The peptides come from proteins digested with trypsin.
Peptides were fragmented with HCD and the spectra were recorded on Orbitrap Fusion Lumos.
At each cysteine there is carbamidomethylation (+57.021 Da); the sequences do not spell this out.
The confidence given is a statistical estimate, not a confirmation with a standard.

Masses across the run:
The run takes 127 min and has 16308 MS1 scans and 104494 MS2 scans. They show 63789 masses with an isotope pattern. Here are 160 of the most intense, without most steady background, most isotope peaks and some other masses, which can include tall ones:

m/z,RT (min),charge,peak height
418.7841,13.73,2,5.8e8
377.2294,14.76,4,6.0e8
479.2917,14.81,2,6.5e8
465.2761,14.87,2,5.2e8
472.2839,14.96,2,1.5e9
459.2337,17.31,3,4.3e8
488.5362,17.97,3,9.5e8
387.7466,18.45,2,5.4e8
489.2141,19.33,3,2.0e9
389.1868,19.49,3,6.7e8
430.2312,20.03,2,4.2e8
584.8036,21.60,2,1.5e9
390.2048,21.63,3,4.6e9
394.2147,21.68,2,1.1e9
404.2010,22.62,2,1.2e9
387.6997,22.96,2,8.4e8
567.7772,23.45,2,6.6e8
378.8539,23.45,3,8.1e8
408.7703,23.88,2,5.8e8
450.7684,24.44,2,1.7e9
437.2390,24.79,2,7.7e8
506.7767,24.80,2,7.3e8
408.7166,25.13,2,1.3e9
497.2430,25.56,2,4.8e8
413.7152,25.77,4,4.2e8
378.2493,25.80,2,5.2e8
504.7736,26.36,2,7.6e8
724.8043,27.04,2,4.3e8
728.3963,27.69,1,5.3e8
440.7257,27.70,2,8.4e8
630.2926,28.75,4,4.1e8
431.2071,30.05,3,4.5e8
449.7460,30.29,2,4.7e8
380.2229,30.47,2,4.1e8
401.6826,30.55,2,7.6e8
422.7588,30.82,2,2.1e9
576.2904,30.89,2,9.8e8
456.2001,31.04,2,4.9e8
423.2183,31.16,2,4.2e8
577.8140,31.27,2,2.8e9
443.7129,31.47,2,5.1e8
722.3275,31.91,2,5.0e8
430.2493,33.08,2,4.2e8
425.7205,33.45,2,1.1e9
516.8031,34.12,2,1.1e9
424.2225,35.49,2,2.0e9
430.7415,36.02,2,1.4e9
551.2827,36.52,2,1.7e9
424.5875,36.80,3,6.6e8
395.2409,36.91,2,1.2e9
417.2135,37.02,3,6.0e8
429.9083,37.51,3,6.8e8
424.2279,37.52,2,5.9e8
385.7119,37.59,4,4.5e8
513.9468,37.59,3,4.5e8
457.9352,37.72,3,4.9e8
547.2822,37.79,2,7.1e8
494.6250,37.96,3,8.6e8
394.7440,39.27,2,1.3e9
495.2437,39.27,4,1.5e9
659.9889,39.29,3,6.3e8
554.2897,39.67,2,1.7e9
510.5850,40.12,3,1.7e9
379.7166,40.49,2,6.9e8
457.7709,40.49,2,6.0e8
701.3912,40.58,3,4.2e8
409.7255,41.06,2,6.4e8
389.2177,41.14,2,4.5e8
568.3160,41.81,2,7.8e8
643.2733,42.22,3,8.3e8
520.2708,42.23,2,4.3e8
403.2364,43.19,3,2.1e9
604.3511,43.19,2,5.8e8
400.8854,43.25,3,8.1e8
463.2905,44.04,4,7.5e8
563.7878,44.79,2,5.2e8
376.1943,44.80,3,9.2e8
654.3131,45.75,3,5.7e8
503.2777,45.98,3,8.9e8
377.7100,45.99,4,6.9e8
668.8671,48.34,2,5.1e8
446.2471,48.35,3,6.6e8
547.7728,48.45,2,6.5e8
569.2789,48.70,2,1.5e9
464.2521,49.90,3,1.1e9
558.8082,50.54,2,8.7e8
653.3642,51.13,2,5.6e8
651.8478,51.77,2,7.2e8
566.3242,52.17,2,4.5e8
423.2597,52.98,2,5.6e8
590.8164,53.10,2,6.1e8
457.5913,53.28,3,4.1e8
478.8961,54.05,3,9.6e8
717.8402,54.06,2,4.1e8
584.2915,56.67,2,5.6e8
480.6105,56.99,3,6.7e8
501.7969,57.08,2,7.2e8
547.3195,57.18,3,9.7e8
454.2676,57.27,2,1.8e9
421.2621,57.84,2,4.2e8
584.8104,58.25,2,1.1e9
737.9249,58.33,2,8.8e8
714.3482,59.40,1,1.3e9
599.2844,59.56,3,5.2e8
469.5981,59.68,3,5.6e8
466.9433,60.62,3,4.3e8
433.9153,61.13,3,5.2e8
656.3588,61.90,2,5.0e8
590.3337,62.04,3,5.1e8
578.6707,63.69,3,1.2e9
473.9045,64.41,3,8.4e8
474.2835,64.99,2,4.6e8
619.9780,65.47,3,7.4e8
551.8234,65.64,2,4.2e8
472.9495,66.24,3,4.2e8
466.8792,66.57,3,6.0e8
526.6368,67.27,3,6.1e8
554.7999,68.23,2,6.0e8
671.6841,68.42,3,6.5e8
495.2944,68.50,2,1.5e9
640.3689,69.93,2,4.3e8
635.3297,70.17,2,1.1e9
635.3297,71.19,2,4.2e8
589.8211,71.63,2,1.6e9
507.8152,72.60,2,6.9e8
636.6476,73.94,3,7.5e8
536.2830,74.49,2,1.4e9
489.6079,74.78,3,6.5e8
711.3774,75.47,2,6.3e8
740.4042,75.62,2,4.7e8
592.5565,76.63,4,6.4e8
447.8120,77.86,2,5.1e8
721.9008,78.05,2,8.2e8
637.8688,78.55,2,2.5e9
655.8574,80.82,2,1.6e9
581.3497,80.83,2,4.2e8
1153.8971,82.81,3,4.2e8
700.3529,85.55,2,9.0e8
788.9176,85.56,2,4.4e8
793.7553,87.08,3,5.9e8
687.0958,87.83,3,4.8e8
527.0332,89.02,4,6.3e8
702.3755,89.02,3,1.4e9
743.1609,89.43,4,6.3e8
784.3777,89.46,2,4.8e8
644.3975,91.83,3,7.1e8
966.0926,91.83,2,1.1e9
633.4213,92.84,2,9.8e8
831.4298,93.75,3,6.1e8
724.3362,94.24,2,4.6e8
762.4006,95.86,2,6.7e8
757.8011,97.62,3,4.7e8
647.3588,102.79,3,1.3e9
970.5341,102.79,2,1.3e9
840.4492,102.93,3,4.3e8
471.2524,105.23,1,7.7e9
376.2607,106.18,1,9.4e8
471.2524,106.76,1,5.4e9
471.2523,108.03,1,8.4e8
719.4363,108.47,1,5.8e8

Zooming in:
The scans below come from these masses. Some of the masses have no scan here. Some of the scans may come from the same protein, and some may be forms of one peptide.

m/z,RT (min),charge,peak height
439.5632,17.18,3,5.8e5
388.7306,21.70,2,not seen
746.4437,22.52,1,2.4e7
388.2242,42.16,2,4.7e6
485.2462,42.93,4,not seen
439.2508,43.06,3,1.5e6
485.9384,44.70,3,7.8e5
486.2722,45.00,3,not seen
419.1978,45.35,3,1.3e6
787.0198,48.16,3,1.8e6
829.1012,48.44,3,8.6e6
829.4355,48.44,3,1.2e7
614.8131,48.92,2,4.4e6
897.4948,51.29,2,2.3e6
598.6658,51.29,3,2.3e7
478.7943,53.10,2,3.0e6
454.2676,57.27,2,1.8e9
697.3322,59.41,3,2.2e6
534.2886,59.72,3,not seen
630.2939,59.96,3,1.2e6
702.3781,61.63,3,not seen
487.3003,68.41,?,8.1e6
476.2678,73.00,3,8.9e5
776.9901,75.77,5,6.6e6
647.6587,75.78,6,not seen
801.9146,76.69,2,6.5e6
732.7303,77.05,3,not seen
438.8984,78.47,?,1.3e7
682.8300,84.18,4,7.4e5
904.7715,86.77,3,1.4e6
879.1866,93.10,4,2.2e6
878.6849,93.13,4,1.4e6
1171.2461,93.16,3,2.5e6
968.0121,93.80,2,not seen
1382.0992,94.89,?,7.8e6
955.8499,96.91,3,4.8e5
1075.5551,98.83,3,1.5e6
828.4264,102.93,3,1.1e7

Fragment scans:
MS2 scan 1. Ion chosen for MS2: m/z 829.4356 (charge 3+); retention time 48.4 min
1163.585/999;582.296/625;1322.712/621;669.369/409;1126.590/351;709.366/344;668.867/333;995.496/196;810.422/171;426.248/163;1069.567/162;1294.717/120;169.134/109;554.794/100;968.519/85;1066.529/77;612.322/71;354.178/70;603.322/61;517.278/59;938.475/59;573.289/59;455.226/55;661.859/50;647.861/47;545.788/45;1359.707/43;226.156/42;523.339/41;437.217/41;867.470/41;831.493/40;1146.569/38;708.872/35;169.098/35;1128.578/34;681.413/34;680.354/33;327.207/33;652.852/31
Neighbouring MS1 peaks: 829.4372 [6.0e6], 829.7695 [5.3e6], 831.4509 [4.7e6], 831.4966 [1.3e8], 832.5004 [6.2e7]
Peptide matches: {"RLGPVSAEGTTGPVPAGQTPGEPGPR with an M+1 precursor": "secure, 99%"}
Fragment matches:
169.10: int PA
354.18: int PAGQ
426.25: y4
455.23: int PAGQT
523.34: b5
554.79: b12-H2O^2+
573.29: y12-H2O^2+
582.30: y12^2+
603.32: b13-H2O^2+
652.85: b14-H2O^2+
661.86: b14^2+
680.35: y14^2+
681.41: b7
708.87: y15^2+
709.37: y7
867.47: b9
938.48: y9
968.52: b10
995.50: y10
1066.53: y11
1069.57: b11
1126.59: b12
1146.57: y12-NH3
1163.59: y12
1294.72: a14
1322.71: b14
1359.71: y14

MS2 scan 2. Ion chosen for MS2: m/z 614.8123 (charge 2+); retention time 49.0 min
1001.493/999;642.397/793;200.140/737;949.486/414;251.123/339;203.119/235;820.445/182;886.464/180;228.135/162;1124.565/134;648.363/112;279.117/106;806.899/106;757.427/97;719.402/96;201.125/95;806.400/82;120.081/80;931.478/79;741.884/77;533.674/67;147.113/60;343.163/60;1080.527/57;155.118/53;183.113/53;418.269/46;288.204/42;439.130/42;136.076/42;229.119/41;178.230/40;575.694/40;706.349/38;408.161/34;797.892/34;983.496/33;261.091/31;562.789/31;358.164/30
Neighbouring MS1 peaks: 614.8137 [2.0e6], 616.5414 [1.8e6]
Peptide matches: {"NIDEDPGTVLR": "secure, 99%"}
Fragment matches:
183.11: int TV-H2O
200.14: a2
201.13: int TV
228.14: b2
229.12: int ID
288.20: y2
343.16: b3
358.16: int IDE
642.40: y6
757.43: y7
886.46: y8
1001.49: y9

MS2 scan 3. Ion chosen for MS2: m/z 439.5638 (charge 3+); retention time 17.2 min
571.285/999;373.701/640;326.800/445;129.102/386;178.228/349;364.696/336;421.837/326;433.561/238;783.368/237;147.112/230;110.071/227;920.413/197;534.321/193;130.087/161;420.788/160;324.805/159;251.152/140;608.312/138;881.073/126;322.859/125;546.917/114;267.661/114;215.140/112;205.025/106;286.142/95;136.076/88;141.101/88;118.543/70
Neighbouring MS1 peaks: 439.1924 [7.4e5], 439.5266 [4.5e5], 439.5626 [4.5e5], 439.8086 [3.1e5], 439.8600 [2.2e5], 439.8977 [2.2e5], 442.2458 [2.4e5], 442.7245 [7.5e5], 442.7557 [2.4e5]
Peptide matches: {"TTRPDPDHHLK": "secure, 99%"}
Fragment matches:
110.07: immonium H
129.10: y1-H2O
130.09: y1-NH3
147.11: y1
251.15: int HL
267.66: y4^2+
286.14: b5^2+
364.70: y6-H2O^2+
373.70: y6^2+
433.56: precursor-H2O^3+
534.32: y4
571.29: b5
608.31: y10^2+
783.37: b7
920.41: b8

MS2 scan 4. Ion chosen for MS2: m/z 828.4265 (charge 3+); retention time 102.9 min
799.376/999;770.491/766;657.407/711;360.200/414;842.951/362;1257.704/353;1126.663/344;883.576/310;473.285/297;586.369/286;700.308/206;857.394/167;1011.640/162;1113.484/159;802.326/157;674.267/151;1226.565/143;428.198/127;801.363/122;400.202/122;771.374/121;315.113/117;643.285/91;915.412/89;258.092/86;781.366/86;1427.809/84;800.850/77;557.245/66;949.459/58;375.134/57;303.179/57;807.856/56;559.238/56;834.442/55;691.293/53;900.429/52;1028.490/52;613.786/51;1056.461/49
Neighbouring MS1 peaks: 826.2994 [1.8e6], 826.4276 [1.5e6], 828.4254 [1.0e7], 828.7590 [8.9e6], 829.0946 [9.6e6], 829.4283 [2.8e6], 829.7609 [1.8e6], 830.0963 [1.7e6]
Peptide matches: {"AEHSFAGVPCGIMDQLIALLGQR": "secure, 99%"}
Fragment matches:
258.09: int PC
303.18: y2
315.11: int PCG
360.20: y3
375.13: int MDQ
428.20: int PCGI
473.29: y4
557.25: b11^2+
559.24: int PCGIM
586.37: y5
613.79: b12^2+
643.29: b6
657.41: y6
674.27: int PCGIMD
700.31: b7
770.49: y7
781.37: b8-H2O
799.38: b8
800.85: b15^2+
834.44: y15-NH3^2+
842.95: y15^2+
857.39: b16^2+
883.58: y8
949.46: b18^2+
1011.64: y9
1056.46: b10
1113.48: b11
1126.66: y10
1226.57: b12
1257.70: y11
1427.81: y13

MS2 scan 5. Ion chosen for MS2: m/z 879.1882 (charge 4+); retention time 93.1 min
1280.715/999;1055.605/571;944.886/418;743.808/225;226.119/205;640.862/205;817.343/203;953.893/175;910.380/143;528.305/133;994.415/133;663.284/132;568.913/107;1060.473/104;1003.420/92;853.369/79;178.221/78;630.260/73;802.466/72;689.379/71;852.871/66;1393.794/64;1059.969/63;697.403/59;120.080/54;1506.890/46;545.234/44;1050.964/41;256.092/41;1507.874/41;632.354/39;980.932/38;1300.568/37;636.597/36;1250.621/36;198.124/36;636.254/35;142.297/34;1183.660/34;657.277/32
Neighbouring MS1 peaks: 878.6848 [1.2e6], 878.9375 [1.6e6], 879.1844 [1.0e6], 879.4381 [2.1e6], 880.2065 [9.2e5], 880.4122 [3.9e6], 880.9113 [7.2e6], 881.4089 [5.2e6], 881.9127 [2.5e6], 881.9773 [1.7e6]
Peptide matches: {"CPDAGRPVCTADADFADSVLLPQPGVLGGWTLR with an M+2 precursor": "probable, 90%"}
Fragment matches:
120.08: immonium F
198.12: int PQ-CO
226.12: int PQ
528.31: y10^2+
632.35: y5
640.86: y12^2+
657.28: b6
689.38: y6
697.40: y13^2+
743.81: b14^2+
802.47: y7
817.34: b15^2+
910.38: b17^2+
944.89: b18-H2O^2+
953.89: b18^2+
994.42: b19-H2O^2+
1003.42: b19^2+
1050.96: b20-H2O^2+
1055.61: y10
1059.97: b20^2+
1060.47: b20^2+ isotope
1183.66: y11
1280.72: y12
1393.79: y13
1506.89: y14

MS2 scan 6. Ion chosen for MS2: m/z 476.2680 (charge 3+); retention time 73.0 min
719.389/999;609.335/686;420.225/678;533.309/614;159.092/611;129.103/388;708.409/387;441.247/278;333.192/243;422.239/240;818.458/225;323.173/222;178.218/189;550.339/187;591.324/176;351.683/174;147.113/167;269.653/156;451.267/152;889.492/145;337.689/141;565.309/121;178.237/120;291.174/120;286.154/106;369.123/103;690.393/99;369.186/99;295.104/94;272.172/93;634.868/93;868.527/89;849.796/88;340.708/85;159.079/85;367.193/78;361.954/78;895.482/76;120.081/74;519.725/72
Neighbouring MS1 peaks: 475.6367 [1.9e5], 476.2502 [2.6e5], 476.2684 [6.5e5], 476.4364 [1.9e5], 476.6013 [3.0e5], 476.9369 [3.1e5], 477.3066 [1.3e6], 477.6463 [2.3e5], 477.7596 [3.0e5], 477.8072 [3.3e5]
Peptide matches: {"GTKPGPAVWLSWK": "secure, 99%"}
Fragment matches:
129.10: y1-H2O
147.11: y1
159.08: b2
159.09: immonium W
269.65: b6^2+
286.15: int VW
323.17: int PGPA
333.19: y2
351.68: y5-NH3^2+
367.19: b4-NH3
420.23: y3
422.24: int PGPAV
441.25: b5
533.31: y4
591.32: b7-H2O
609.34: b7
634.87: y11^2+
690.39: b8-H2O
708.41: b8
719.39: y5
818.46: y6
889.49: y7

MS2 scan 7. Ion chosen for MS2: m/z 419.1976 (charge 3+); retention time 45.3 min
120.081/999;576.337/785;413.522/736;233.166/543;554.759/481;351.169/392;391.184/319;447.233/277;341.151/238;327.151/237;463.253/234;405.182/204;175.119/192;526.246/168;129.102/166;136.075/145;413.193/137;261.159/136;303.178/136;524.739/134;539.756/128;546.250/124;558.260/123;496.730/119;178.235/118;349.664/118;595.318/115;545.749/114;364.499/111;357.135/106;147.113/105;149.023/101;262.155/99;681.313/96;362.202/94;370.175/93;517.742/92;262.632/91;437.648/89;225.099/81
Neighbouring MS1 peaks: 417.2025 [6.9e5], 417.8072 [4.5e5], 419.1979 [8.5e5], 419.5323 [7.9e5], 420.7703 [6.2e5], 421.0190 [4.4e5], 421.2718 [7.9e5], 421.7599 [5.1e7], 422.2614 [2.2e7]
Peptide matches: {"FGPLVEQGQSR plus a calcium ion in place of two protons (+37.947 Da), site not determined": "probable, 90%"}
Fragment matches:
120.08: immonium F
175.12: y1
262.16: y2
351.17: y9^3+
370.18: y10^3+
413.19: precursor-H2O^3+
413.52: precursor-NH3^3+
447.23: y4
517.74: y9-NH3^2+
526.25: y9^2+
545.75: y10-H2O^2+
546.25: y10-NH3^2+
554.76: y10^2+
558.26: y5-NH3

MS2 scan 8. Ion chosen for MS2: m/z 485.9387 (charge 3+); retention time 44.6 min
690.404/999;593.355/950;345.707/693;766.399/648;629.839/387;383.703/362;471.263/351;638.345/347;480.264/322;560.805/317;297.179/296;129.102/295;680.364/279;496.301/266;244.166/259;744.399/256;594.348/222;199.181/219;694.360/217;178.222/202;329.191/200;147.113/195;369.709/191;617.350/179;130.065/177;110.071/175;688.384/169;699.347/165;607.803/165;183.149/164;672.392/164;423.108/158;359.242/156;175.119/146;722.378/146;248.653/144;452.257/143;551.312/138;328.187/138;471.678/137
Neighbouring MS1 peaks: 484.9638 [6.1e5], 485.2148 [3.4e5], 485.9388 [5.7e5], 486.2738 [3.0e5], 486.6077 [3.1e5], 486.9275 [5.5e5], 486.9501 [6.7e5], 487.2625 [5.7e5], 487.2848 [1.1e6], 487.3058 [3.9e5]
Peptide matches: {"TPRPWQPPHIAR": "secure, 99%"}
Fragment matches:
110.07: immonium H
175.12: y1
248.65: y4^2+
297.18: y5^2+
345.71: y6^2+
359.24: y3
383.70: b6^2+
452.26: b4
480.26: precursor-NH3^3+
496.30: y4
551.31: y9^2+
593.36: y5
638.35: b5
690.40: y6
766.40: b6

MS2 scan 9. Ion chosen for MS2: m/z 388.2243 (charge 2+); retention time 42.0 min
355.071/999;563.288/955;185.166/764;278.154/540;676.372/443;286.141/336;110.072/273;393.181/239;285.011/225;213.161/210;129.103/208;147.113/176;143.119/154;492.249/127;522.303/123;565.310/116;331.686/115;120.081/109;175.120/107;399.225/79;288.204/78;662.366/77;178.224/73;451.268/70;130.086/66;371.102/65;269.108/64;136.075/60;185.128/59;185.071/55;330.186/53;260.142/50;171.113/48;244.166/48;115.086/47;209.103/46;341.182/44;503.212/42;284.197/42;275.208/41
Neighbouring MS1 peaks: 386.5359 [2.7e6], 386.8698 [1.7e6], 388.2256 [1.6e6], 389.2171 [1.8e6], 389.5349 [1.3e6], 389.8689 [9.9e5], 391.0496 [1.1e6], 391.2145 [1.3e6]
Peptide matches: {"VLAVDMK": "secure, 99%"}
Fragment matches:
129.10: y1-H2O
130.09: y1-NH3
143.12: int AV-CO
147.11: y1
171.11: int AV
185.13: int LA
185.17: a2
213.16: b2
260.14: y2-H2O
278.15: y2
284.20: b3
286.14: int AVD
393.18: y3
399.23: int LAVD
492.25: y4
563.29: y5
676.37: y6

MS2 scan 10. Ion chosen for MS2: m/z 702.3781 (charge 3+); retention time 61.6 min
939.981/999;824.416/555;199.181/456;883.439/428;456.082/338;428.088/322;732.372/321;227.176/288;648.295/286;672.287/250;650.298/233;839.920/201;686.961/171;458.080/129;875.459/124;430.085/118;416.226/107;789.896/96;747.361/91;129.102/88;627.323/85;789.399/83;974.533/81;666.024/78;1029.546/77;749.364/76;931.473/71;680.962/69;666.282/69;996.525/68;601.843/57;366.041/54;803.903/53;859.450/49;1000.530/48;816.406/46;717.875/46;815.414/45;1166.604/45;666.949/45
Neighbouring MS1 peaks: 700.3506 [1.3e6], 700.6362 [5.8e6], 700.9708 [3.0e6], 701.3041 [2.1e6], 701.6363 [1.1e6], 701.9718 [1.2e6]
Peptide matches: {"LILSTNPEAHGLWKEPGSR": "secure, 99%"}
Fragment matches:
199.18: a2
227.18: b2
416.23: y4
732.37: y13^2+
789.40: y14^2+
789.90: y14^2+ isotope
839.92: y15^2+
859.45: y7
883.44: y16^2+
931.47: y17-NH3^2+
939.98: y17^2+
996.53: y18^2+
1029.55: y9
1166.60: y10

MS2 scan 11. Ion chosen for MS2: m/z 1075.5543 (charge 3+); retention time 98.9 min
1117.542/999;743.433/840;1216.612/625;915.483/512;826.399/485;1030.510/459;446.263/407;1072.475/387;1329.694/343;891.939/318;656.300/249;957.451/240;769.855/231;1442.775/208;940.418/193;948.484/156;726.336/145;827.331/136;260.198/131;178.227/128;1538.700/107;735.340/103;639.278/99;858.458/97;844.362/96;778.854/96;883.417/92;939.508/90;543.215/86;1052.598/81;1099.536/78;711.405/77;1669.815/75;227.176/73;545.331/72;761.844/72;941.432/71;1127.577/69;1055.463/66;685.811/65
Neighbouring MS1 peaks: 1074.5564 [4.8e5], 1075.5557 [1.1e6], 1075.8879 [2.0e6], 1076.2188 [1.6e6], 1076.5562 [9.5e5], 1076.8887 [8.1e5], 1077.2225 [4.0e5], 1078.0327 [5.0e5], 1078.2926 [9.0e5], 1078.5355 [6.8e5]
Peptide matches: {"NEANNLGMLDPNSVSLIILVSDGDPTVGELK": "secure, 99%"}
Fragment matches:
227.18: int LI
260.20: y2
446.26: y4
543.22: b5
545.33: y5
639.28: b6-NH3
656.30: b6
743.43: y7
827.33: b8-NH3
844.36: b8
858.46: y8
915.48: y9
940.42: b9-NH3
957.45: b9
1030.51: y10
1072.48: b10
1099.54: y11-H2O
1117.54: y11
1216.61: y12
1329.69: y13
1442.78: y14
1538.70: b15-H2O

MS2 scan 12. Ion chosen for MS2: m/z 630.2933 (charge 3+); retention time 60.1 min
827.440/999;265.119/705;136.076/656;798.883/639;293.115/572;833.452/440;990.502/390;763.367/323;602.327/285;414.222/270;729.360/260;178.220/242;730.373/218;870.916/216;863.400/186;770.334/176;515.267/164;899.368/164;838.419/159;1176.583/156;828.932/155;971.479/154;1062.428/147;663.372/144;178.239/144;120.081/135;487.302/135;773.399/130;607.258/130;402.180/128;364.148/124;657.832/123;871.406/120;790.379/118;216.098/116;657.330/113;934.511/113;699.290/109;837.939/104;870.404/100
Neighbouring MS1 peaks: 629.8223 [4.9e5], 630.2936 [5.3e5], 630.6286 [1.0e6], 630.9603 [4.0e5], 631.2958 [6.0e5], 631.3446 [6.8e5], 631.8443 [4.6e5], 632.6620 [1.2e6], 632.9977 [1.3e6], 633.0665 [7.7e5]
Peptide matches: {"YEAPDHWYPQDLQAR": "secure, 99%"}
Fragment matches:
136.08: immonium Y
265.12: a2
293.12: b2
364.15: b3
414.22: y7^2+
487.30: y4
602.33: y5
657.33: y10^2+
657.83: y10^2+ isotope
699.29: int PDHWY
763.37: y12^2+
790.38: y13-NH3^2+
798.88: y13^2+
827.44: y7
863.40: y14^2+
899.37: b7
990.50: y8
1062.43: b8
1176.58: y9

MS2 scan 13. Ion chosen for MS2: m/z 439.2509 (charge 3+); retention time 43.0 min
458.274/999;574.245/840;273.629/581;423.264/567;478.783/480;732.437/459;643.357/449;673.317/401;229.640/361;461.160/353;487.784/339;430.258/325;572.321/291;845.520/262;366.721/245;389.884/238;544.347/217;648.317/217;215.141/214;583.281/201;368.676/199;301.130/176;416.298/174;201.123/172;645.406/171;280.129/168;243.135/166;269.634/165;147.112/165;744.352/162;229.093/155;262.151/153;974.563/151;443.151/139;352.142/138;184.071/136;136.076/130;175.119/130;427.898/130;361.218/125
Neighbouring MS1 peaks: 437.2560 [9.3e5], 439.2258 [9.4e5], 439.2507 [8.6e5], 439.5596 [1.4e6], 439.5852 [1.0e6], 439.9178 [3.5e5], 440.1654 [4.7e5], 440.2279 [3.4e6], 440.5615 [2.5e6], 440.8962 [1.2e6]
Peptide matches: {"NNLELSTQLRK": "secure, 99%"}
Fragment matches:
147.11: y1
229.09: b2
366.72: y6^2+
416.30: y3
423.26: y7^2+
478.78: y8-H2O^2+
487.78: y8^2+
645.41: y5
732.44: y6
845.52: y7
974.56: y8
Another precursor seems to contribute: HYCIVANPVSR [z=3] - y1 175.12, y2 262.15, b2 301.13, y3 361.22, y4 458.27, b3 461.16, b4 574.25, b5 673.32, b6 744.35

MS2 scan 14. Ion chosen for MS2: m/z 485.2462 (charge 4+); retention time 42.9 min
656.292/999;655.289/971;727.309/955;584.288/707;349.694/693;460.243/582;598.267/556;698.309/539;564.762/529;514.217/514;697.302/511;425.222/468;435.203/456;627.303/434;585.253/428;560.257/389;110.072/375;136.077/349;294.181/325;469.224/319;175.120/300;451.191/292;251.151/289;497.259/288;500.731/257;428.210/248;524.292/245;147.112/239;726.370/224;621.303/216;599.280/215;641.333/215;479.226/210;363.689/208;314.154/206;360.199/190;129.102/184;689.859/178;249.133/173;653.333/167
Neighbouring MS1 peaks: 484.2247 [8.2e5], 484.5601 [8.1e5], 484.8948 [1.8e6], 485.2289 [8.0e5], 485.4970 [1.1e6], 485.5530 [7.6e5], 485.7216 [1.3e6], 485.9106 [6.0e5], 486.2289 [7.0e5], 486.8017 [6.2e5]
Peptide matches: {"HLGDHPDEVQLLSHGQR": "secure, 99%"}
Fragment matches:
110.07: immonium H
175.12: y1
249.13: y4^2+
251.15: b2
360.20: y3
451.19: b8^2+
460.24: y12^3+
497.26: y4
500.73: b9^2+
560.26: b5
564.76: b10^2+
584.29: y5
621.30: b11^2+
641.33: y11^2+
689.86: y12^2+

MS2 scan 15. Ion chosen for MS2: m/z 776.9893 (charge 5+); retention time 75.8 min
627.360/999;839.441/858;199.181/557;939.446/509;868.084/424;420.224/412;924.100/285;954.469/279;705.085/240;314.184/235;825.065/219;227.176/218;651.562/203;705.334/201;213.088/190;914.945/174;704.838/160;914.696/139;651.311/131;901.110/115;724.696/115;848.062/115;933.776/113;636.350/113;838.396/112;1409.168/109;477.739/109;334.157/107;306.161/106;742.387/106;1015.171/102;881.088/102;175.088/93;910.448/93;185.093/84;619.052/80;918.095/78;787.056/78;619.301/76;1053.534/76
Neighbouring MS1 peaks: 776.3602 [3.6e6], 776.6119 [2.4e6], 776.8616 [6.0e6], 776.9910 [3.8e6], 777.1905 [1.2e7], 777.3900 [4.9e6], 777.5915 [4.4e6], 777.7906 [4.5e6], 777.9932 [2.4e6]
Peptide matches: {"ILPSVSHKPFEFIDQGHITHNWDEVDPDPNQLR": "uncertain, 60%"}
Fragment matches:
185.09: int PS
199.18: a2
213.09: int DP
227.18: b2
314.18: y5^2+
420.22: y7^2+
477.74: y8^2+
627.36: y5
636.35: int PSVSHK
742.39: y6
839.44: y7
954.47: y8
1053.53: y9

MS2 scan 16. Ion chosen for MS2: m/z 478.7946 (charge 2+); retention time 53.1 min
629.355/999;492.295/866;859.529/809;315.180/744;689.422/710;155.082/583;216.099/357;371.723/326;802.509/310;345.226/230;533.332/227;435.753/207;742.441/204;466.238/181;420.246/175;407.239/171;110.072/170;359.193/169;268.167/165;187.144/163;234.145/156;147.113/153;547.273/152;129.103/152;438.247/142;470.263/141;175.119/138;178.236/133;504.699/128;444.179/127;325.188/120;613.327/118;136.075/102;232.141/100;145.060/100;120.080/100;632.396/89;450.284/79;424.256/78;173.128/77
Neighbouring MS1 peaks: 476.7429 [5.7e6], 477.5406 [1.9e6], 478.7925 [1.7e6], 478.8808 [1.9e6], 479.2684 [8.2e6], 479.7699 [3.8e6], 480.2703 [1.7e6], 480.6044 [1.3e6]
Peptide matches: {"PGIGVISVSK": "secure, 99%"}
Fragment matches:
129.10: y1-H2O
147.11: y1
155.08: b2
234.15: y2
268.17: b3
325.19: b4
420.25: y4
424.26: b5
533.33: y5
632.40: y6
689.42: y7
802.51: y8
859.53: y9

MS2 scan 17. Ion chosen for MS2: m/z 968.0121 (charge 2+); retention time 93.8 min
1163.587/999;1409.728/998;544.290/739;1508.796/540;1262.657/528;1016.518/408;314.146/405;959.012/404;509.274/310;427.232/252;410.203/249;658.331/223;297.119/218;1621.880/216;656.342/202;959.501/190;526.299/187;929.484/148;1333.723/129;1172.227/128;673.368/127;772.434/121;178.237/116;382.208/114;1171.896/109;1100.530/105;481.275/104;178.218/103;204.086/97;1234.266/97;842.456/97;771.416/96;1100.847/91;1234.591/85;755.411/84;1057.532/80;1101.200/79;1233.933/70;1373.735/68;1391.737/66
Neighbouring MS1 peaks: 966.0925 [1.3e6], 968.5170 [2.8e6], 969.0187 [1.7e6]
Peptide matches: {"QGQIVFVFSSALNPWNK": "secure, 99%"}
Fragment matches:
297.12: b3-NH3
314.15: b3
410.20: b4-NH3
427.23: b4
509.27: b5-NH3
526.30: b5
544.29: y4
656.34: b6-NH3
658.33: y5
673.37: b6
755.41: b7-NH3
771.42: y6
772.43: b7
842.46: y7
929.48: y8
959.01: precursor-H2O^2+
959.50: precursor-NH3^2+
1016.52: y9
1163.59: y10
1262.66: y11
1373.74: b13-H2O
1391.74: b13
1409.73: y12
1508.80: y13
1621.88: y14

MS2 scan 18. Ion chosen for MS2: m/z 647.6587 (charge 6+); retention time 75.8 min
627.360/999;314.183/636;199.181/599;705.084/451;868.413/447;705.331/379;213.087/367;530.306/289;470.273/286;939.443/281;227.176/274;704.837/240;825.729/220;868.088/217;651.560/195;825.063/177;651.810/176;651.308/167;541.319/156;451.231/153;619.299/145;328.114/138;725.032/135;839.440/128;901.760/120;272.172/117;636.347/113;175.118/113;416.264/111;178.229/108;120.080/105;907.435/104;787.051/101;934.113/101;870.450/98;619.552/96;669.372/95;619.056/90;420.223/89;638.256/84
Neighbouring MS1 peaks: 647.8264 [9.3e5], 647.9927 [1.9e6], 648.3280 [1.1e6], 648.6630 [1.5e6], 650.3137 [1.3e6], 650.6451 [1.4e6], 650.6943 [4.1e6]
Peptide matches: {"ILPSVSHKPFEFIDQGHITHNWDEVDPDPNQLR": "uncertain, 60%"}
Fragment matches:
120.08: immonium F
175.12: y1
199.18: a2
227.18: b2
314.18: y5^2+
328.11: int DPD
416.26: y3
420.22: y7^2+
530.31: y4
627.36: y5
636.35: int PSVSHK
839.44: y7

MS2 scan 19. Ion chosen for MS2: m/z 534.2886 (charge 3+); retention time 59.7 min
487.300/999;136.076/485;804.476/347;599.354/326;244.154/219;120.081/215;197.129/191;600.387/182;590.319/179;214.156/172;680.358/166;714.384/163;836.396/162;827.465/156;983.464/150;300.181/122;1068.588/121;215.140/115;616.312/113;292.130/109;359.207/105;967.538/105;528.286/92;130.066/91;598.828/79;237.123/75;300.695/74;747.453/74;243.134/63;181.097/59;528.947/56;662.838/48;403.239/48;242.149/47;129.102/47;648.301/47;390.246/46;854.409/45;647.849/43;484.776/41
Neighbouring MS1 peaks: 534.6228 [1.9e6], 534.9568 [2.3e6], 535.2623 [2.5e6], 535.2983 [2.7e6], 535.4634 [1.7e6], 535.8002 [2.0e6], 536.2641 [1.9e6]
Peptide matches: {"QIYQTYGFLPSRK": "secure, 99%"}
Fragment matches:
120.08: immonium F
129.10: y1-H2O
136.08: immonium Y
214.16: a2
242.15: b2
244.15: y4^2+
292.13: int YQ
300.70: y5^2+
390.25: y3
487.30: y4
528.29: precursor-H2O^3+
590.32: y10-NH3^2+
598.83: y10^2+
600.39: y5
616.31: b5-H2O
680.36: y11^2+
747.45: y6
804.48: y7
836.40: b7-H2O
854.41: b7
967.54: y8
983.46: b8-H2O
1068.59: y9

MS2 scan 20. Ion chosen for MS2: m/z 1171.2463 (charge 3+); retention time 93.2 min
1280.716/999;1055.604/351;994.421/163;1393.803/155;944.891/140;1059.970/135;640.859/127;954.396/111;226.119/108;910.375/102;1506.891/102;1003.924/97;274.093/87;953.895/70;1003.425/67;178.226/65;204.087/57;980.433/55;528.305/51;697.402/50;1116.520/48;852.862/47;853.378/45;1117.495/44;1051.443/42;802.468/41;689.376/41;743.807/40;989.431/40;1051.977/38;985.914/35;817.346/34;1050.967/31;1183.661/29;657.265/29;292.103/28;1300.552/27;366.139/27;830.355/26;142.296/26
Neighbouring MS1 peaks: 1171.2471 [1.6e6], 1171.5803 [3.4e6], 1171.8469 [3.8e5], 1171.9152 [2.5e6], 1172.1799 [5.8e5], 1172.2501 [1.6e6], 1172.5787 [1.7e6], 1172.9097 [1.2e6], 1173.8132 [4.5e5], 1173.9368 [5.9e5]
Peptide matches: {"CPDAGRPVCTADADFADSVLLPQPGVLGGWTLR": "probable, 90%"}
Fragment matches:
226.12: int PQ
528.31: y10^2+
640.86: y12^2+
689.38: y6
697.40: y13^2+
743.81: b14^2+
802.47: y7
817.35: b15^2+
852.86: b16^2+
910.38: b17^2+
944.89: b18-H2O^2+
953.90: b18^2+
954.40: b18^2+ isotope
994.42: b19-H2O^2+
1003.43: b19^2+
1003.92: b19^2+ isotope
1050.97: b20-H2O^2+
1051.44: b20-NH3^2+
1055.60: y10
1059.97: b20^2+
1116.52: b21^2+
1183.66: y11
1280.72: y12
1300.55: b12
1393.80: y13
1506.89: y14

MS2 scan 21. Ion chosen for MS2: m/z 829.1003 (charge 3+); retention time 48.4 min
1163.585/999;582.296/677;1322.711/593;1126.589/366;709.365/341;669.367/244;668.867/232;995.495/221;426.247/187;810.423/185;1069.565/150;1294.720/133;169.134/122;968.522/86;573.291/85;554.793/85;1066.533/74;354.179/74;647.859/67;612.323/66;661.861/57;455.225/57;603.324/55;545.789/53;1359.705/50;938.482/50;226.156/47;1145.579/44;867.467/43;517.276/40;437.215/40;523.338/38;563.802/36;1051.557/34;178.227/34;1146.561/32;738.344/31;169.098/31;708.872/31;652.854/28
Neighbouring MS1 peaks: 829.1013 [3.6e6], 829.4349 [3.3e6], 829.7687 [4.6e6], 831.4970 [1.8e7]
Peptide matches: {"RLGPVSAEGTTGPVPAGQTPGEPGPR": "secure, 99%"}
Fragment matches:
169.10: int PA
354.18: int PAGQ
426.25: y4
455.23: int PAGQT
523.34: b5
554.79: b12-H2O^2+
563.80: b12^2+
573.29: y12-H2O^2+
582.30: y12^2+
603.32: b13-H2O^2+
612.32: b13^2+
652.85: b14-H2O^2+
661.86: b14^2+
708.87: y15^2+
709.37: y7
810.42: y8
867.47: b9
938.48: y9
968.52: b10
995.50: y10
1051.56: b11-H2O
1066.53: y11
1069.57: b11
1126.59: b12
1145.58: y12-H2O
1146.56: y12-NH3
1163.59: y12
1294.72: a14
1322.71: b14
1359.71: y14

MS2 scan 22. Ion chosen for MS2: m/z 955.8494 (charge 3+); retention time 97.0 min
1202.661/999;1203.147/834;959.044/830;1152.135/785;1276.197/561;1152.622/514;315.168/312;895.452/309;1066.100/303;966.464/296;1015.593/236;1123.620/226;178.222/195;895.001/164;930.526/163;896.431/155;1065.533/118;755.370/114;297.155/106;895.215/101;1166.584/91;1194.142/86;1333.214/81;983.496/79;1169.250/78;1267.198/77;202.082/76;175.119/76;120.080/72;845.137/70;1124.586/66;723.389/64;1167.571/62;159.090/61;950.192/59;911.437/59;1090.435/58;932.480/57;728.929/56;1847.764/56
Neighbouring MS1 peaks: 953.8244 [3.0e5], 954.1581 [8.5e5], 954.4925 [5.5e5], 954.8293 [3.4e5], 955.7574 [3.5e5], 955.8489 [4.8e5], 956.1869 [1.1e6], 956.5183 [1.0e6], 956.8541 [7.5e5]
Peptide matches: {"NSLFTGDTLGAGQFSFQRPLLVLIDR": "probable, 90%"}
Fragment matches:
120.08: immonium F
175.12: y1
202.08: b2
297.16: b3-H2O
315.17: b3
728.93: y12^2+
895.00: y15^2+
930.53: y16^2+
959.04: y17^2+
1015.59: y18^2+
1066.10: y19^2+
1123.62: y20^2+
1152.14: y21^2+
1194.14: y22-NH3^2+
1202.66: y22^2+
1267.20: y23-H2O^2+
1276.20: y23^2+

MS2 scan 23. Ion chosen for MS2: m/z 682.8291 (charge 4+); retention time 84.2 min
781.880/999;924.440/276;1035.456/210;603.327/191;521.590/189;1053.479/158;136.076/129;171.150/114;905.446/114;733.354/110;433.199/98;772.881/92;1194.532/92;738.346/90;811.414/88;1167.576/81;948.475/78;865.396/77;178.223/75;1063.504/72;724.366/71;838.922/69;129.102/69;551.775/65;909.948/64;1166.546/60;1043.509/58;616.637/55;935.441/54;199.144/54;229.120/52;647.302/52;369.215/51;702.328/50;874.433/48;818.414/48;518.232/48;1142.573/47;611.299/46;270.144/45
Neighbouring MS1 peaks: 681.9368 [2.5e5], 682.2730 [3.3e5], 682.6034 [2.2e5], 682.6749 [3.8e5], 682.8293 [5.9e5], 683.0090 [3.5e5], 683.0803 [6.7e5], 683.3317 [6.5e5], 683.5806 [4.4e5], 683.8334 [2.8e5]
Peptide matches: {"KNPM(+15.99)TNYSTIPTAVMDHSISAFMR": "probable, 90%"}
Fragment matches:
136.08: immonium Y
270.14: int PTA
369.22: int PTAV
433.20: b7^2+
518.23: b9-H2O^2+
521.59: y14^3+
611.30: y5
647.30: y11^2+
702.33: b6
733.35: y13^2+
772.88: y14-H2O^2+
781.88: y14^2+
811.41: y7
865.40: b7
948.48: y8
1035.46: b9-H2O
1053.48: b9
1063.50: y9
1166.55: b10
1194.53: y10

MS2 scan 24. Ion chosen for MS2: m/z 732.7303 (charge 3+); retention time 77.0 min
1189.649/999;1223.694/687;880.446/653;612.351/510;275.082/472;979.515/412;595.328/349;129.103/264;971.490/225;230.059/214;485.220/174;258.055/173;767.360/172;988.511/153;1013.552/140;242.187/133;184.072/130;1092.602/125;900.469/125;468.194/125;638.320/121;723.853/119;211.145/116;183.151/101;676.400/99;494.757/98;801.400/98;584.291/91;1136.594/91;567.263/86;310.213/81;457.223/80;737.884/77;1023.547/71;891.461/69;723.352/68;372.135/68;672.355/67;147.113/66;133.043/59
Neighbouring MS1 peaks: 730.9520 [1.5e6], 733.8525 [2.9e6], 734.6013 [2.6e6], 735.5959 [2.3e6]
Peptide matches: {"LLLSDSHVSAIAPGTFNDPIK with an M+1 precursor": "uncertain, 60%"}
Fragment matches:
129.10: y1-H2O
147.11: y1
242.19: y2-H2O
494.76: y9^2+
595.33: b12-H2O^2+
891.46: y8
971.49: y9-NH3
988.51: y9
1023.55: b10
1189.65: b12-H2O

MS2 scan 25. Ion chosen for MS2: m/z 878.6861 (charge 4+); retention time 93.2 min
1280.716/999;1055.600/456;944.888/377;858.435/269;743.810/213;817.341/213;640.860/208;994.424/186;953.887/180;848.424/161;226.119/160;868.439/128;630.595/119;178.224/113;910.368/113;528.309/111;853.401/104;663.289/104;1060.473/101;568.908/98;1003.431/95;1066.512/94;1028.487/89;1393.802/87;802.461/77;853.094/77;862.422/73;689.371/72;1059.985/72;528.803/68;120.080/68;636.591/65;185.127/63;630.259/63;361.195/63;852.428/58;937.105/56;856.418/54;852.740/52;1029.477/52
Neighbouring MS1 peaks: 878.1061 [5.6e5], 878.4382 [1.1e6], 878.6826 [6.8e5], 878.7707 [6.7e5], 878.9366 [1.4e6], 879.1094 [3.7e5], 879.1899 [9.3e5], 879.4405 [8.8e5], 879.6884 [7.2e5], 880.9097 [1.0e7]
Same neutral mass as scan 20, in a different charge state and at about the same time. Shared peaks include scan 20's b20^2+, y6, y7, y10, y10^2+, y12, y12^2+ and y13.
Peptide matches: {"CPDAGRPVCTADADFADSVLLPQPGVLGGWTLR": "probable, 90%"}
Fragment matches:
120.08: immonium F
226.12: int PQ
528.31: y10^2+
640.86: y12^2+
689.37: y6
743.81: b14^2+
802.46: y7
817.34: b15^2+
853.40: b8
910.37: b17^2+
944.89: b18-H2O^2+
953.89: b18^2+
994.42: b19-H2O^2+
1003.43: b19^2+
1055.60: y10
1059.99: b20^2+
1280.72: y12
1393.80: y13

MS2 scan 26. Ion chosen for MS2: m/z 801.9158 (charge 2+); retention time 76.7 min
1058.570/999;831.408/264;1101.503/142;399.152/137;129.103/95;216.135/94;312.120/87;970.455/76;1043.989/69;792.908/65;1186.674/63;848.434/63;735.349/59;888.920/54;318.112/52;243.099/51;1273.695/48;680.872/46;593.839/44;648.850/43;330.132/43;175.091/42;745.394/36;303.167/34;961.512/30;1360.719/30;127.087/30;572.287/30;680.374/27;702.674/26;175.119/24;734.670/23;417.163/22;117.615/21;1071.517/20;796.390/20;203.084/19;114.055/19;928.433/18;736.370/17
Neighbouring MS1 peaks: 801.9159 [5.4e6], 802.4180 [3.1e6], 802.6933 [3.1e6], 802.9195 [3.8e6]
Peptide matches: {"(+42.01)-AESSKPILYSYFR": "secure, 99%"}
Fragment matches:
114.06: b1
175.12: y1
216.14: int SK
243.10: b2
303.17: int SSK
312.12: b3-H2O
330.13: b3
399.15: b4-H2O
417.16: b4
572.29: y4
593.84: y9^2+
680.87: y11^2+
735.35: y5
745.39: y12^2+
792.91: precursor-H2O^2+
831.41: y6-NH3
848.43: y6
961.51: y7
1058.57: y8
1186.67: y9
1273.70: y10
1360.72: y11

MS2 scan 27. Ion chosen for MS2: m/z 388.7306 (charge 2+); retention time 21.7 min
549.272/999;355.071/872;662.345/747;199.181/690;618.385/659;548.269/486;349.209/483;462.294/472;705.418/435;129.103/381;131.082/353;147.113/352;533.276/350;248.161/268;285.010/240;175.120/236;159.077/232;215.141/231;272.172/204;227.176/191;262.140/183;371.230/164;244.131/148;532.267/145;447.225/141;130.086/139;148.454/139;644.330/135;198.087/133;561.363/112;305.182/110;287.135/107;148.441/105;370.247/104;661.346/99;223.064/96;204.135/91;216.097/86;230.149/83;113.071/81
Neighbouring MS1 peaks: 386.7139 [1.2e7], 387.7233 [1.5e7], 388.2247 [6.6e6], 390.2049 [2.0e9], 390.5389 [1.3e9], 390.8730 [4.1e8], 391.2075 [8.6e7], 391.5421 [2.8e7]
Peptide matches: {"ASGVITTK": "secure, 99%"}
Fragment matches:
129.10: y1-H2O
130.09: y1-NH3
131.08: a2
147.11: y1
159.08: b2
198.09: b3-H2O
216.10: b3
230.15: y2-H2O
244.13: int SGV
248.16: y2
349.21: y3
371.23: int GVIT
462.29: y4
561.36: y5
618.39: y6
705.42: y7

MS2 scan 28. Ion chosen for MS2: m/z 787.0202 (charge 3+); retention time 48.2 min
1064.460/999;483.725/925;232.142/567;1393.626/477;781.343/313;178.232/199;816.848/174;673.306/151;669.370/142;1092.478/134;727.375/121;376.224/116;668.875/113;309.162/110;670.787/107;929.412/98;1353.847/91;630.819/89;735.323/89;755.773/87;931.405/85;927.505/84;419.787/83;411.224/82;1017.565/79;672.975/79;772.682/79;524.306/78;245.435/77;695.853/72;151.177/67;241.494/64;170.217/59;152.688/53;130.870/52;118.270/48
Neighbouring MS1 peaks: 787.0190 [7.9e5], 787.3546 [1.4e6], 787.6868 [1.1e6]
Peptide matches: {"LNDRLDYECVDGYENRDGR": "probable, 90%"}
Fragment matches:
232.14: y2
309.16: y5^2+
483.73: y8^2+
670.79: y11^2+
727.38: b6
781.34: precursor-NH3^3+
816.85: y13^2+
1064.46: b17^2+
1393.63: b11

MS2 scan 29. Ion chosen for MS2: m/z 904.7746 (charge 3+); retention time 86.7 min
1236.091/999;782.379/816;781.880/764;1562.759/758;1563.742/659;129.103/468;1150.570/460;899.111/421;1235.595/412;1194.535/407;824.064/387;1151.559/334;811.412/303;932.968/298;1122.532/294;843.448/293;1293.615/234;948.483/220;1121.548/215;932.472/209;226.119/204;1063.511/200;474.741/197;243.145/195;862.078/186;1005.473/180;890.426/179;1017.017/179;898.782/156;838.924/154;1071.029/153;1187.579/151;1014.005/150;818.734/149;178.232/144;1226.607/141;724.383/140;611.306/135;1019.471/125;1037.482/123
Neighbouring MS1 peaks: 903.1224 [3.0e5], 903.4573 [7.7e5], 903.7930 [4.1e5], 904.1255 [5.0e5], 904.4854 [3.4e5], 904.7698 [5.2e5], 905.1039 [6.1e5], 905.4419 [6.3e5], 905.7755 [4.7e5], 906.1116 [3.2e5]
Compared with scan 23, the neutral mass is about 15.99 Da lighter. The peaks in common include that scan's y5, y7, y8, y9, y10 and y14^2+. Shifted by that mass: scan 23's b9 to 1037.48, b10 to 1150.57.
Peptide matches: {"KNPMTNYSTIPTAVMDHSISAFMR": "secure, 99%"}
Fragment matches:
226.12: b2-NH3
243.15: b2
474.74: y8^2+
611.31: y5
724.38: y6
781.88: y14^2+
782.38: y14^2+ isotope
811.41: y7
824.06: y22^3+
862.08: y23^3+
898.78: precursor-H2O^3+
899.11: precursor-NH3^3+
932.47: y17^2+
932.97: y17^2+ isotope
948.48: y8
1005.47: y18-NH3^2+
1014.01: y18^2+
1019.47: b9-H2O
1037.48: b9
1063.51: y9
1071.03: y19^2+
1121.55: y20^2+
1150.57: b10
1194.54: y10
1226.61: y22-H2O^2+
1235.60: y22^2+
1236.09: y22^2+ isotope
1293.62: y11
1562.76: y14

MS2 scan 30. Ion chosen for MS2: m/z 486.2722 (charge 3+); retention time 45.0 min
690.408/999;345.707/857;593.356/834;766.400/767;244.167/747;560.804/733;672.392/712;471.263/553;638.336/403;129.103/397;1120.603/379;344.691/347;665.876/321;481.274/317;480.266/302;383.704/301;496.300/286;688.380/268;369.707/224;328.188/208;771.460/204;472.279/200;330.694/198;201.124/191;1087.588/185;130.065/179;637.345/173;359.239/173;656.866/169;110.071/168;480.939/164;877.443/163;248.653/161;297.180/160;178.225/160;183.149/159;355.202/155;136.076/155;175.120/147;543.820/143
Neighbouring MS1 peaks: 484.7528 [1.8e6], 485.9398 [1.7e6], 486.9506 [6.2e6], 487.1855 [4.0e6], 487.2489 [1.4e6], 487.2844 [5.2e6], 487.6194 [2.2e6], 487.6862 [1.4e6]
Peptide matches: {"TPRPWQPPHIAR with an M+1 precursor": "secure, 99%"}
Fragment matches:
110.07: immonium H
175.12: y1
248.65: y4^2+
297.18: y5^2+
345.71: y6^2+
359.24: y3
383.70: b6^2+
480.27: precursor-NH3^3+
496.30: y4
593.36: y5
638.34: b5
690.41: y6
766.40: b6

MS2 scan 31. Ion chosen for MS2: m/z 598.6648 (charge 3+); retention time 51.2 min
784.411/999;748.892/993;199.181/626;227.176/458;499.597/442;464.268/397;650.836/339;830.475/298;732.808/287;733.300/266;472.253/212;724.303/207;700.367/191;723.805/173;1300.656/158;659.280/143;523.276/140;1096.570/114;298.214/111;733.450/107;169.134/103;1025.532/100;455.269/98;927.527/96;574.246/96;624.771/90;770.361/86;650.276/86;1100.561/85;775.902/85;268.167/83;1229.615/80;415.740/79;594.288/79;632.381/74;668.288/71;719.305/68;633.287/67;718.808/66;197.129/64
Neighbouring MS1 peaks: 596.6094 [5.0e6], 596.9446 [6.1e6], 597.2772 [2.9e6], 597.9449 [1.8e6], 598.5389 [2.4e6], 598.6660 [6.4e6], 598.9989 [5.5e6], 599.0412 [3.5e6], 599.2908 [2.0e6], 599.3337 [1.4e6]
Peptide matches: {"LIAPVAEEETRIPNNK": "probable, 90%"}
Fragment matches:
169.13: int PV-CO
197.13: int PV
199.18: a2
227.18: b2
268.17: int APV
298.21: b3
472.25: y4
499.60: y13^3+
523.28: y14^3+
650.84: y11^2+
700.37: y12^2+
748.89: y13^2+
775.90: y14-NH3^2+
784.41: y14^2+
1229.62: y10
1300.66: y11

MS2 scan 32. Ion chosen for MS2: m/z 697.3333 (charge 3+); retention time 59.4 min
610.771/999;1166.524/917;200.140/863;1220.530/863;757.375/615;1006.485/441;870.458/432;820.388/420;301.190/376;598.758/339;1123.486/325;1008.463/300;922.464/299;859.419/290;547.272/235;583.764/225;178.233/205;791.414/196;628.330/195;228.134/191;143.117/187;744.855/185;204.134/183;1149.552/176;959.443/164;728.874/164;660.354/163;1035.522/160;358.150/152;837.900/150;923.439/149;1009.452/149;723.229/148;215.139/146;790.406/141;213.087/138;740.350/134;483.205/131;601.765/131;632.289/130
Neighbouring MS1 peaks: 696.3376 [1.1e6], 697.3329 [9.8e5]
Peptide matches: {"LEKEEQIPDGMCIDVEGK": "probable, 90%"}
Fragment matches:
204.13: y2
213.09: int PD
215.14: a2
547.27: y5
601.77: y11-H2O^2+
610.77: y11^2+
660.35: y6
740.35: b6-NH3
757.38: b6
820.39: y7
870.46: b7
1008.46: y9
1123.49: y10
1220.53: y11

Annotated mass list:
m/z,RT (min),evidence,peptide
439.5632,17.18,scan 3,TTRPDPDHHLK
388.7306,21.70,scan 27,ASGVITTK
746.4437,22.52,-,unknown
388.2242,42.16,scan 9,VLAVDMK
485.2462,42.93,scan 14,HLGDHPDEVQLLSHGQR
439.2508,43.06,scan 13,NNLELSTQLRK
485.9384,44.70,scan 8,TPRPWQPPHIAR
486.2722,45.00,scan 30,TPRPWQPPHIAR with an M+1 precursor
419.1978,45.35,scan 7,FGPLVEQGQSR with a calcium ion in place of two protons (+37.947 Da) (unlocalised)
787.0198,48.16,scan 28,LNDRLDYECVDGYENRDGR
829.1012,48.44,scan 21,RLGPVSAEGTTGPVPAGQTPGEPGPR
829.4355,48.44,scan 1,RLGPVSAEGTTGPVPAGQTPGEPGPR with an M+1 precursor
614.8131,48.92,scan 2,NIDEDPGTVLR
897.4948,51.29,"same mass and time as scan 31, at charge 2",LIAPVAEEETRIPNNK
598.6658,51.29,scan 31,LIAPVAEEETRIPNNK
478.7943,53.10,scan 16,PGIGVISVSK
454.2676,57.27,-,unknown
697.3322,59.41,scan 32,LEKEEQIPDGMCIDVEGK
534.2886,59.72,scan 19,QIYQTYGFLPSRK
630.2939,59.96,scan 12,YEAPDHWYPQDLQAR
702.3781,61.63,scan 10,LILSTNPEAHGLWKEPGSR
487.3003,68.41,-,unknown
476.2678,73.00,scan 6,GTKPGPAVWLSWK
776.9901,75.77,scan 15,ILPSVSHKPFEFIDQGHITHNWDEVDPDPNQLR (uncertain)
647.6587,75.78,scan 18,ILPSVSHKPFEFIDQGHITHNWDEVDPDPNQLR (uncertain)
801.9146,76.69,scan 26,(+42.01)-AESSKPILYSYFR
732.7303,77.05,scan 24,LLLSDSHVSAIAPGTFNDPIK with an M+1 precursor (uncertain)
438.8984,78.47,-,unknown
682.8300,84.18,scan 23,KNPM(+15.99)TNYSTIPTAVMDHSISAFMR
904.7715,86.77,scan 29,KNPMTNYSTIPTAVMDHSISAFMR
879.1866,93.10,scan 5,CPDAGRPVCTADADFADSVLLPQPGVLGGWTLR with an M+2 precursor
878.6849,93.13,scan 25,CPDAGRPVCTADADFADSVLLPQPGVLGGWTLR
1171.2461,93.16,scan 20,CPDAGRPVCTADADFADSVLLPQPGVLGGWTLR
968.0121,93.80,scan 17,QGQIVFVFSSALNPWNK
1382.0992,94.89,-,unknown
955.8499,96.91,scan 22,NSLFTGDTLGAGQFSFQRPLLVLIDR
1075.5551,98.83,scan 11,NEANNLGMLDPNSVSLIILVSDGDPTVGELK
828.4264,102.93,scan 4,AEHSFAGVPCGIMDQLIALLGQR